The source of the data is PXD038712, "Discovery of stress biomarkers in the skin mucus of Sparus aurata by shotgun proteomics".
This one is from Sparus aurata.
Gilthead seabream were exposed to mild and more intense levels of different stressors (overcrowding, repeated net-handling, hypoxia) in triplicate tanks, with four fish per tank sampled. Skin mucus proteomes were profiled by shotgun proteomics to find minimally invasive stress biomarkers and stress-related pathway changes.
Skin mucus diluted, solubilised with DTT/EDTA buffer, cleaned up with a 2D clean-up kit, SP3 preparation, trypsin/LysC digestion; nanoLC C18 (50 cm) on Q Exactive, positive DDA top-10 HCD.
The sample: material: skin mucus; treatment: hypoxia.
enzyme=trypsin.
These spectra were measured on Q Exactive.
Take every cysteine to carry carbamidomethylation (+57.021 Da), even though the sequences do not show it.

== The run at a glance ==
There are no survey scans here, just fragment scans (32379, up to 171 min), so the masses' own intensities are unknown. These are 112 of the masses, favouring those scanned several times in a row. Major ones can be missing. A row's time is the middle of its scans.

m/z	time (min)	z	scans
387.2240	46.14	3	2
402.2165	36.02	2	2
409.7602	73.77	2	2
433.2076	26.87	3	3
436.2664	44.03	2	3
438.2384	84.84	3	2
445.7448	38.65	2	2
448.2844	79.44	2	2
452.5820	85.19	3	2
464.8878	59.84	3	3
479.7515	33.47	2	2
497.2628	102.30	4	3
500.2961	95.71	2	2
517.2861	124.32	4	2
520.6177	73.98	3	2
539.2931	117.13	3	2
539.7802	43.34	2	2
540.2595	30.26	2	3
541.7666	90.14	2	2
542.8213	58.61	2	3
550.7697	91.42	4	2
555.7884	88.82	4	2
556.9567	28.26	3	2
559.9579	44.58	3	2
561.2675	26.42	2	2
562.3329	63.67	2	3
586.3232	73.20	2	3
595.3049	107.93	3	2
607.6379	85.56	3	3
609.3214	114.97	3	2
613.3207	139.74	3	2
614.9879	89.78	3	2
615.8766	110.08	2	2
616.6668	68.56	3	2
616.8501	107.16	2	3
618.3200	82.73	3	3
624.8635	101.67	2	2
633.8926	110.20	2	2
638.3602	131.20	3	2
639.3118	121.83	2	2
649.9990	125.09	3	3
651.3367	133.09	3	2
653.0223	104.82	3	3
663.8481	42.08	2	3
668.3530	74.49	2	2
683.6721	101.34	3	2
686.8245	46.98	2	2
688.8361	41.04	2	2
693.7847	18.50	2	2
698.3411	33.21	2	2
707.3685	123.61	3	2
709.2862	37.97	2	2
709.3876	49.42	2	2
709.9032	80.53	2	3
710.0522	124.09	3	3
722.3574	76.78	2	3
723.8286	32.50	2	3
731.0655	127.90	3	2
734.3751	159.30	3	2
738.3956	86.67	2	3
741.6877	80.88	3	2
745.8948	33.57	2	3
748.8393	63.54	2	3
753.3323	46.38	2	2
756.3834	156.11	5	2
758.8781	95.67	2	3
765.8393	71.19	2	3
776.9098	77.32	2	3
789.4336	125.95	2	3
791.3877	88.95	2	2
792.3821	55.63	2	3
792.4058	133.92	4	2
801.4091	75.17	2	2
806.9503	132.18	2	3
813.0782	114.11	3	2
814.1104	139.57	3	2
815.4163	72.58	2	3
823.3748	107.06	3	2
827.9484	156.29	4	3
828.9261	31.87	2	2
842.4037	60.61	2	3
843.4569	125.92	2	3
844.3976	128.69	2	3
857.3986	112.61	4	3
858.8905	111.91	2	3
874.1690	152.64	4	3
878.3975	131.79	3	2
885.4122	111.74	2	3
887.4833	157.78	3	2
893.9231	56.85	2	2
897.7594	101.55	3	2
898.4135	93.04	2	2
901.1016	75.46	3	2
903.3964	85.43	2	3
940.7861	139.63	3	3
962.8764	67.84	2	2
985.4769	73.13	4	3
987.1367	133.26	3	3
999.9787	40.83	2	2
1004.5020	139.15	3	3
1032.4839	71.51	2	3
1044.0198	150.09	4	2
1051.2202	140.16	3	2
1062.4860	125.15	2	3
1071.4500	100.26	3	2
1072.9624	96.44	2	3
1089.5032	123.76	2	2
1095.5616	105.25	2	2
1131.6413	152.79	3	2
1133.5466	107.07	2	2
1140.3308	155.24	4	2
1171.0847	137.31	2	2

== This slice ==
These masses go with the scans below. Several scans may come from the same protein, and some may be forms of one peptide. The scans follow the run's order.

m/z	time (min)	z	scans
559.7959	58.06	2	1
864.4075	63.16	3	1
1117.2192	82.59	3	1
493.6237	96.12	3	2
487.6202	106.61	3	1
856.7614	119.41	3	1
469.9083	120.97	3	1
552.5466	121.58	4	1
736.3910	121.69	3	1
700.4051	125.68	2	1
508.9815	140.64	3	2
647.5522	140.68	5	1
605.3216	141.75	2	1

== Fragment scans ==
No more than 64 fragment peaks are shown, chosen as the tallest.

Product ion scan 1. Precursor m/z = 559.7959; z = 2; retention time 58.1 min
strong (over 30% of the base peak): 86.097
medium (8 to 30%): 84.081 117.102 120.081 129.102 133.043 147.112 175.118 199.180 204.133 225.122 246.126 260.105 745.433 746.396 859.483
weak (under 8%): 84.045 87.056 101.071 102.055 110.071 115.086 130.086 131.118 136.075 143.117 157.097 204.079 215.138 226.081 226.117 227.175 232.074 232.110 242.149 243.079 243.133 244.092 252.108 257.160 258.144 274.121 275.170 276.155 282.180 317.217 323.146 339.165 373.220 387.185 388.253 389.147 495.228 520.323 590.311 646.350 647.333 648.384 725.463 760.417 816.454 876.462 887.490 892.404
Best hit: VCLGVSDLQK
Posterior probability: 0.99
Alternatives: none in contention
Labelled peaks: imm(Q-NH3) 84.045 | imm(K-NH3) 84.081 | imm(L/I) 86.097 | imm(Q) 101.071 | y1-H2O 129.102 | y1-NH3 130.086 | imm(C(cam)) 133.043 | y1 147.112 | a2 232.110 | y2-H2O 257.160 | y2-NH3 258.144 | b2 260.105 | y2 275.170 | y3 388.253 | y5 590.311 | y7 746.396 | y8 859.483
Probably co-isolated: NHAATFSSNPQFVVR, 3+, precursor 558.95. Ions: y1 175.118 | b2 252.108 | b3 323.146 | b5 495.228 | y4 520.323 | y5 648.384 | y6 745.433

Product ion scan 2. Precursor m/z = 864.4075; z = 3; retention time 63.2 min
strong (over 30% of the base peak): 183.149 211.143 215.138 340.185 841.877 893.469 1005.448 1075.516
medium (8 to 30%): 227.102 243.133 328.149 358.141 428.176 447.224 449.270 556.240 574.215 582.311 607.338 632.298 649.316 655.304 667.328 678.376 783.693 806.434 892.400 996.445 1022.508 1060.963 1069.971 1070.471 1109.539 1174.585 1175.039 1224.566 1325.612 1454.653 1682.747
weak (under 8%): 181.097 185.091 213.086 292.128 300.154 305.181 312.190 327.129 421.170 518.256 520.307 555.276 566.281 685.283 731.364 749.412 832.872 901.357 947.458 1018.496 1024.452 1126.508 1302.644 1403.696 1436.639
Best hit: LEPLEPETPMETDSESGAASASSKK
Posterior probability: 0.99
Alternatives: none in contention
Labelled peaks: PL-CO internal 183.149 | PL internal 211.143 | a2 215.138 | EP internal 227.102 | b2 243.133 | a3 312.190 | PET internal 328.149 | b3 340.185 | PME internal 358.141 | y4 449.270 | y5 520.307 | y12++ 555.276 | PETPM internal 556.240 | PLEPE internal 566.281 | PMETD internal 574.215 | b5 582.311 | y6 607.338 | PLEPET internal 667.328 | y7 678.376 | PETPME internal 685.283 | y8 749.412 | y23+++ 783.693 | y9 806.434 | y17-H2O++ 832.872 | y17++ 841.877 | y18++ 892.400 | y10 893.469 | y20-H2O++ 996.445 | y20++ 1005.448 | y11 1022.508 | y21-H2O++ 1060.963 | y21++ 1069.971 | y21++ isotope 1070.471 | y12 1109.539 | y22++ 1126.508 | y23++ 1175.039 | y13 1224.566 | y14 1325.612 | y15-H2O 1436.639 | y15 1454.653 | y17 1682.747

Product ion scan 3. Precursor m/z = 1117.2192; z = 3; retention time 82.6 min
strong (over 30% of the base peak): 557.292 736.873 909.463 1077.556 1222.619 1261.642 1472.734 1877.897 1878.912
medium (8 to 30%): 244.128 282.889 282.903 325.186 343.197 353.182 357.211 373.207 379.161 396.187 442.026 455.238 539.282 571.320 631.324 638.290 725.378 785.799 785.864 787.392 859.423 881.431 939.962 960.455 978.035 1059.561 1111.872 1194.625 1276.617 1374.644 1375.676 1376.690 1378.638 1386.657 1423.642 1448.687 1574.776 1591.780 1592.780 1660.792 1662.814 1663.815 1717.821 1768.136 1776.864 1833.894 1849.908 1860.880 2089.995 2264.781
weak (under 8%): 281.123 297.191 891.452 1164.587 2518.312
Best hit: VGSVIFGNREYPNSAANTPNPSPAPSPAPSPEK
Posterior probability: 0.99
Alternatives: none in contention
Labelled peaks: b3 244.128 | b4-H2O 325.186 | b4 343.197 | PSPA internal 353.182 | GSVI internal 357.211 | y3 373.207 | PNPS internal 396.187 | y9++ 455.238 | y11++ 539.282 | y5 557.292 | y13++ 631.324 | y7 725.378 | y15++ 736.873 | y16++ 787.392 | y9-H2O 891.452 | y9 909.463 | b10 1059.561 | y11 1077.556 | y12 1164.587 | a11 1194.625 | b11 1222.619 | y13 1261.642 | y14 1375.676 | y14 isotope 1376.690 | y15 1472.734 | b15 1591.780 | b15 isotope 1592.780 | b16 1662.814 | b16 isotope 1663.815 | b17 1776.864 | a18 1849.908 | b18-NH3 1860.880 | b18 1877.897 | b18 isotope 1878.912

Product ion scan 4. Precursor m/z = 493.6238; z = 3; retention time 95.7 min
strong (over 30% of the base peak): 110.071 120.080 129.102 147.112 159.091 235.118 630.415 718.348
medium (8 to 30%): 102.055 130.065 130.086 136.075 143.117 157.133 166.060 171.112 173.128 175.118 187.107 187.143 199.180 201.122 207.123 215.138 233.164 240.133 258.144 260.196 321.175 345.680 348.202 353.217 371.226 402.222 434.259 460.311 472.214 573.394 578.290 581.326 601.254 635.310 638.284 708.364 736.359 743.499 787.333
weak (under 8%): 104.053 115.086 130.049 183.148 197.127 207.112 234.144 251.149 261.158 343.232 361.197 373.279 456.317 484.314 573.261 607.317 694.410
Best hit: PHITEGTIGISLIK
Posterior probability: 0.99
Alternatives: none in contention
Labelled peaks: imm(E) 102.055 | imm(H) 110.071 | y1-H2O 129.102 | y1-NH3 130.086 | IG-CO internal 143.117 | y1 147.112 | IG internal 171.112 | IS-CO internal 173.128 | y3++ 187.143 | IT-H2O internal 197.127 | IS internal 201.122 | a2 207.123 | IT internal 215.138 | b2 235.118 | GIS-H2O internal 240.133 | HI internal 251.149 | GIS internal 258.144 | y2 260.196 | b3 348.202 | IGIS internal 371.226 | y3 373.279 | y4 460.311 | y5 573.394 | b5 578.290 | a6 607.317 | y6 630.415 | b6 635.310 | a7 708.364 | b7-H2O 718.348 | b7 736.359 | y7 743.499

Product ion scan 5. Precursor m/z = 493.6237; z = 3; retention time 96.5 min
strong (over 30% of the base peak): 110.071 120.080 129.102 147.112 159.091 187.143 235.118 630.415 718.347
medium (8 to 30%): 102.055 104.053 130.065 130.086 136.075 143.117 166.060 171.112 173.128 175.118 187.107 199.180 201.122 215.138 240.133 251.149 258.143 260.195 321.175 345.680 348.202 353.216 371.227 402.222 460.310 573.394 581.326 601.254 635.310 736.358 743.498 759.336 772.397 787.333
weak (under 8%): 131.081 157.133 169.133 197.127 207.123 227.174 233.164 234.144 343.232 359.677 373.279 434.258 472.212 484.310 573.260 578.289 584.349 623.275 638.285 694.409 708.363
The same precursor as scan 4. Recurring here: that scan's y1, y2, y3, y3++, y4, y5, y6 and y7.
Best hit: PHITEGTIGISLIK
Posterior probability: 0.99
Alternatives: none in contention
Labelled peaks: imm(E) 102.055 | imm(H) 110.071 | y1-H2O 129.102 | y1-NH3 130.086 | IG-CO internal 143.117 | y1 147.112 | IG internal 171.112 | IS-CO internal 173.128 | y3++ 187.143 | IT-H2O internal 197.127 | LI-CO internal 199.180 | IS internal 201.122 | a2 207.123 | IT internal 215.138 | LI internal 227.174 | b2 235.118 | GIS-H2O internal 240.133 | HI internal 251.149 | GIS internal 258.143 | y2 260.195 | b3 348.202 | b7-H2O++ 359.677 | IGIS internal 371.227 | y3 373.279 | y4 460.310 | y5 573.394 | b5 578.289 | y6 630.415 | b6 635.310 | a7 708.363 | b7-H2O 718.347 | b7 736.358 | y7 743.498

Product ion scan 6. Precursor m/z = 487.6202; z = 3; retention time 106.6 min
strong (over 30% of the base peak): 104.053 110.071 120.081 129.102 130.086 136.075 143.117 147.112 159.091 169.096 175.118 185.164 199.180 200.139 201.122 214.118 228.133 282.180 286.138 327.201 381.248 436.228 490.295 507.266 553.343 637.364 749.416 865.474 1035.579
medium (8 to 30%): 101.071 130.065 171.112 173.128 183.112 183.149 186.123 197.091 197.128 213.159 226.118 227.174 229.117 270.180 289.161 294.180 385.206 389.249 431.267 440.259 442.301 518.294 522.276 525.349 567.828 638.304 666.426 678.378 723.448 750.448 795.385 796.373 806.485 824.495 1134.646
Best hit: IAQAVTLTVAQAFK
Posterior probability: 0.60
Alternatives: other (prob. 0.40)
Labelled peaks: imm(Q) 101.071 | imm(F) 120.081 | y1-H2O 129.102 | y1-NH3 130.086 | y1 147.112 | y3++ 183.112 | y2 294.180

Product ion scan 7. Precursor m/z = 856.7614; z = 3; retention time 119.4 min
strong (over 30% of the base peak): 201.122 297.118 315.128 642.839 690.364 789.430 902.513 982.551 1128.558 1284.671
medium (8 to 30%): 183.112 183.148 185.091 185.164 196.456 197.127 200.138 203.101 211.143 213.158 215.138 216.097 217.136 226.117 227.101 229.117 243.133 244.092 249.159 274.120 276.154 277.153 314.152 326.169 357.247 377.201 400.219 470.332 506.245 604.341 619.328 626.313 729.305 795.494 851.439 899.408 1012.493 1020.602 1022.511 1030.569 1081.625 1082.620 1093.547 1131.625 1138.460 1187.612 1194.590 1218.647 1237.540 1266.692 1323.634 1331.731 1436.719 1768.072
Best hit: TTMASSQQSSEVLSTQLVALETEK
Posterior probability: 0.99
Alternatives: none in contention
Labelled peaks: b2-H2O 185.091 | b2 203.101 | y2 276.154 | y3 377.201 | y4 506.245 | y5 619.328 | y6 690.364 | y7 789.430 | y8 902.513 | y9 1030.569 | y10 1131.625 | b11 1138.460 | y11 1218.647 | b12 1237.540 | y12 1331.731

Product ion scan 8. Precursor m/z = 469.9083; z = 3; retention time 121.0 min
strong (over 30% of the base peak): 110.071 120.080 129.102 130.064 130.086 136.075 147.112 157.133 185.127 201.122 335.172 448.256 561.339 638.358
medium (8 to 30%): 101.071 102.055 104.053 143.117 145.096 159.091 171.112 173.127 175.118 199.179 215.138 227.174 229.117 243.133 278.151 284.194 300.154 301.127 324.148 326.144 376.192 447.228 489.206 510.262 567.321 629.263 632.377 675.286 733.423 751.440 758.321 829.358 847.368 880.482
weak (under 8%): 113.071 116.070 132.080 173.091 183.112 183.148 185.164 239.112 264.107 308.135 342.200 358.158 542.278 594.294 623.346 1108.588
Best hit: STHYWTALLGMK
Posterior probability: 0.99
Alternatives: none in contention
Labelled peaks: imm(M) 104.053 | imm(H) 110.071 | y1-H2O 129.102 | y1-NH3 130.086 | imm(Y) 136.075 | LG-CO internal 143.117 | TA-CO internal 145.096 | y1 147.112 | imm(W) 159.091 | LG internal 171.112 | TA internal 173.091 | LL-CO internal 199.179 | LL internal 227.174 | TH internal 239.112 | y2 278.151 | LLG internal 284.194 | HY internal 301.127 | b3-H2O 308.135 | b3 326.144 | y3 335.172 | y4 448.256 | b4 489.206 | y5 561.339 | y6 632.377 | b5 675.286 | y7 733.423 | b6-H2O 758.321 | b7-H2O 829.358 | b7 847.368
Probably co-isolated: LALDIEIATYRK, 3+, precursor 469.27. Ions: b2 185.127 | y4 567.321 | y5 638.358 | y6 751.440 | y7 880.482 | y9 1108.588

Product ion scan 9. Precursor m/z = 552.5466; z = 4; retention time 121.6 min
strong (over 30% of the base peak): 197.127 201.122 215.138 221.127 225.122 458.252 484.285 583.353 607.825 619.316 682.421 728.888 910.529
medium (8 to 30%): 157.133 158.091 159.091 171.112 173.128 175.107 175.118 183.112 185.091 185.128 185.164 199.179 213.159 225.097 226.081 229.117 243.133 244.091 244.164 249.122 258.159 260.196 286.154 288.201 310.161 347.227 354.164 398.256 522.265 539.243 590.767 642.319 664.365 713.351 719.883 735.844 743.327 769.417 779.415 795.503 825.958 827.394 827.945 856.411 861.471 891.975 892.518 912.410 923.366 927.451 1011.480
Best hit: ELENALERNEVDLVVHSLK
Posterior probability: 0.99
Alternatives: none in contention
Labelled peaks: a2 215.138 | b2-H2O 225.122 | b2 243.133 | y2 260.196 | y3 347.227 | b3-H2O 354.164 | y7++ 398.256 | y4 484.285 | b5-H2O 539.243 | y5 583.353 | y6 682.421 | y13++ 769.417 | y7 795.503 | y14++ 825.958 | y15++ 861.471 | y8-H2O 892.518 | y8 910.529

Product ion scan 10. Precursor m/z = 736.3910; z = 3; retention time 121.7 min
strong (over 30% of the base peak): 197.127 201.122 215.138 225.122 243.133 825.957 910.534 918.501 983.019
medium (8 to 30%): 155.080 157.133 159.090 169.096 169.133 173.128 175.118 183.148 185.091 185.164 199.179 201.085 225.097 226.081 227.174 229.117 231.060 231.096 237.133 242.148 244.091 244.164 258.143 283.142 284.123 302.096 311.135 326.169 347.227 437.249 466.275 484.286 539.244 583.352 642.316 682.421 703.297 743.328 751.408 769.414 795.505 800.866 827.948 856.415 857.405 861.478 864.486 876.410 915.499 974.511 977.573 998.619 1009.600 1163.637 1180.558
The same neutral mass as scan 9, in a different charge state and at about the same time. Shared peaks include scan 9's y4, y5, y6, y7, y8, y13++, y14++ and y15++.
Best hit: ELENALERNEVDLVVHSLK
Posterior probability: 0.99
Alternatives: none in contention
Labelled peaks: SL-CO internal 173.128 | SL internal 201.122 | a2 215.138 | HS internal 225.097 | b2-H2O 225.122 | EN-H2O internal 226.081 | EV internal 229.117 | VH internal 237.133 | b2 243.133 | EN internal 244.091 | y3 347.227 | VHSL internal 437.249 | y4-H2O 466.275 | y4 484.286 | b5-H2O 539.244 | y5 583.352 | y6 682.421 | y13++ 769.414 | y7 795.505 | y14++ 825.957 | y15++ 861.478 | y8 910.534 | y16++ 918.501 | y17++ 983.019 | y9 1009.600 | b10-H2O 1180.558
Probably co-isolated: YFGELLADVYRK, 2+, precursor 737.39. Ions: b2 311.135 | y6 751.408 | y7 864.486 | y8 977.573 | y10 1163.637

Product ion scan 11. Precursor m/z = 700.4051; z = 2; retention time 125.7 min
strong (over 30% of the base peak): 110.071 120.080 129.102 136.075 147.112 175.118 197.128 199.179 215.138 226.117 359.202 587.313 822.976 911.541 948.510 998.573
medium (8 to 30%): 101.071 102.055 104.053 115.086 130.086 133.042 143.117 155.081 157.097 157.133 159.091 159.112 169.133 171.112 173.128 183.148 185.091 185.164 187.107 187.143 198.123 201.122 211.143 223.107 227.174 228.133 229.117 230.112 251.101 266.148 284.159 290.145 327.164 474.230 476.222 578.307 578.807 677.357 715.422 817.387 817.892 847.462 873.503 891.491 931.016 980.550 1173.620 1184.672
Best hit: LLPQTFLLDPSR
Posterior probability: 0.90
Alternatives: none in contention
Labelled peaks: imm(Q) 101.071 | imm(F) 120.080 | y1 175.118 | a2 199.179 | b2 227.174 | PQT internal 327.164 | y3 359.202 | y4 474.230 | y10-H2O++ 578.307 | y10-H2O++ isotope 578.807 | y5 587.313 | y7 847.462 | y8 948.510 | y10 1173.620

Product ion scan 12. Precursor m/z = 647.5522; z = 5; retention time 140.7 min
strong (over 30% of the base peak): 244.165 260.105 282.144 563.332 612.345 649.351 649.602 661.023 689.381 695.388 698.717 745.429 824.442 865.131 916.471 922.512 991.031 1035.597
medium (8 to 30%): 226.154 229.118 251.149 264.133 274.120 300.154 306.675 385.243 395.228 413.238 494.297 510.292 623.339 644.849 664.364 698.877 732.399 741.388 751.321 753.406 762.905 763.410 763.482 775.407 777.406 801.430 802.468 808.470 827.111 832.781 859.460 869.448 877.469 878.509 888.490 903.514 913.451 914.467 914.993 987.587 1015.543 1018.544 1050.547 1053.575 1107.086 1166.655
Best hit: DLPTTLPPGFTIGAVLERENPHDAVVLHPK
Posterior probability: 0.90
Alternatives: none in contention
Labelled peaks: y2-H2O 226.154 | b2 229.118 | y2 244.165 | PTT-H2O internal 282.144 | PTT internal 300.154 | LPTT internal 413.238 | PTTLP internal 510.292 | b6-H2O 623.339 | y18+++ 661.023 | y19+++ 698.717 | y20+++ 732.399 | y7 763.482 | y23+++ 832.781 | y24+++ 865.131 | y15++ 877.469 | y8 878.509 | y18++ 991.031

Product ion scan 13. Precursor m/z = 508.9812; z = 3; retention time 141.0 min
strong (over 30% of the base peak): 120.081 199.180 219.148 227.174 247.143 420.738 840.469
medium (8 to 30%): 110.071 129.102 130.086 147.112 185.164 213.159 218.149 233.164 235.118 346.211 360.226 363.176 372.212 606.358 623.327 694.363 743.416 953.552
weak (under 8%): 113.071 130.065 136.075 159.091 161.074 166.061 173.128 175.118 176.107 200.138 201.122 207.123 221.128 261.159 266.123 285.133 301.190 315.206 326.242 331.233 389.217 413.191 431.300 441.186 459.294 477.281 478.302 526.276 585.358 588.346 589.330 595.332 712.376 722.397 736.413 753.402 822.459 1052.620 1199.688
Best hit: ILVFVIPHQFIAK
Posterior probability: 0.99
Alternatives: none in contention
Labelled peaks: imm(H) 110.071 | imm(F) 120.081 | y1-H2O 129.102 | y1-NH3 130.086 | y1 147.112 | LV-CO internal 185.164 | a2 199.180 | y2-H2O 200.138 | y2-NH3 201.122 | PH-CO internal 207.123 | LV internal 213.159 | y2 218.149 | VF-CO internal 219.148 | b2 227.174 | FI-CO internal 233.164 | PH internal 235.118 | VF internal 247.143 | FI internal 261.159 | HQ internal 266.123 | b3 326.242 | y3 331.233 | VFV internal 346.211 | LVF internal 360.226 | PHQ internal 363.176 | y6++ 372.212 | QFI internal 389.217 | HQF internal 413.191 | y7++ 420.738 | LVFV internal 459.294 | y8++ 477.281 | y4 478.302 | HQFI internal 526.276 | y5-NH3 589.330 | y5 606.358 | PHQFI internal 623.327 | PHQFIA internal 694.363 | y6 743.416 | y7 840.469 | y8 953.552 | y9 1052.620 | y10 1199.688

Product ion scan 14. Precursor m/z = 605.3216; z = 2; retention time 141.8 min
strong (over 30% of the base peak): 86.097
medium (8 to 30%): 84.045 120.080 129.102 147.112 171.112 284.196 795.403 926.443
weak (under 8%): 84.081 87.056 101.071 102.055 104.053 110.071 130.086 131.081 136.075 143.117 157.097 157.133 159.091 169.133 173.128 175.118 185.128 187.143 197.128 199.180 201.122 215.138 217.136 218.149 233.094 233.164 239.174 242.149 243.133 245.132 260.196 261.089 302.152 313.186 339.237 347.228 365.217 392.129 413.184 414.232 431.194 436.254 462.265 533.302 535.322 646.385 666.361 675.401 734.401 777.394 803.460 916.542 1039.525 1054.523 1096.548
Best hit: LGLMEMVAFAK
Posterior probability: 0.99
Alternatives: none in contention
Labelled peaks: imm(E-H2O) 84.045 | imm(K-NH3) 84.081 | imm(L/I) 86.097 | imm(E) 102.055 | imm(M) 104.053 | imm(F) 120.080 | y1-H2O 129.102 | y1-NH3 130.086 | a2 143.117 | y1 147.112 | b2 171.112 | y2-NH3 201.122 | LM-CO internal 217.136 | y2 218.149 | ME-CO internal 233.094 | LM internal 245.132 | ME internal 261.089 | b3 284.196 | GLM internal 302.152 | y3 365.217 | MEM internal 392.129 | GLME internal 431.194 | y4 436.254 | y5 535.322 | y6 666.361 | y7-H2O 777.394 | y7 795.403 | y8 926.443 | y9 1039.525 | y10 1096.548

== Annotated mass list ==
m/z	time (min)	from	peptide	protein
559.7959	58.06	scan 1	VCLGVSDLQK	GLOD4
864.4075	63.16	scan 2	LEPLEPETPMETDSESGAASASSKK	USP14
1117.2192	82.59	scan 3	VGSVIFGNREYPNSAANTPNPSPAPSPAPSPEK	PLPBP
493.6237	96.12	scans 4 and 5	PHITEGTIGISLIK	Glycerol-3-phosphate dehydrogenase [NAD(+)] (A0A671WUQ5)
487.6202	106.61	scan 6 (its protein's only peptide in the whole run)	IAQAVTLTVAQAFK (uncertain)	si:dkey-71h2.2, if the peptide is right (rests on one peptide)
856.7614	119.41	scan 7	TTMASSQQSSEVLSTQLVALETEK	HIP1
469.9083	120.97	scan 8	STHYWTALLGMK	GLOD4
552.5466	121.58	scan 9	ELENALERNEVDLVVHSLK	HMBS
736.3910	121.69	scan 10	ELENALERNEVDLVVHSLK	HMBS
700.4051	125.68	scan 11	LLPQTFLLDPSR	TSFM
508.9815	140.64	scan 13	ILVFVIPHQFIAK	Glycerol-3-phosphate dehydrogenase [NAD(+)] (A0A671WUQ5)
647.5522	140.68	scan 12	DLPTTLPPGFTIGAVLERENPHDAVVLHPK	HMBS
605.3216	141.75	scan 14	LGLMEMVAFAK	Glycerol-3-phosphate dehydrogenase [NAD(+)] (A0A671WUQ5)

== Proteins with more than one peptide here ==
- Scans 1 and 8: 2 peptides of Glyoxalase domain-containing protein 4 (GLOD4, A0A671TI13). These scans cover residues 179-200 of its 336 residues.
- Scans 4, 5, 13 and 14: 3 peptides of Glycerol-3-phosphate dehydrogenase [NAD(+)] (LOC115577296, A0A671WUQ5). These scans cover residues 161-173, 180-193 and 303-313 of its 422 residues.
- Scans 9, 10 and 12: 2 peptides of Porphobilinogen deaminase (HMBS, A0A671UJS0). These scans cover residues 79-127 of its 361 residues.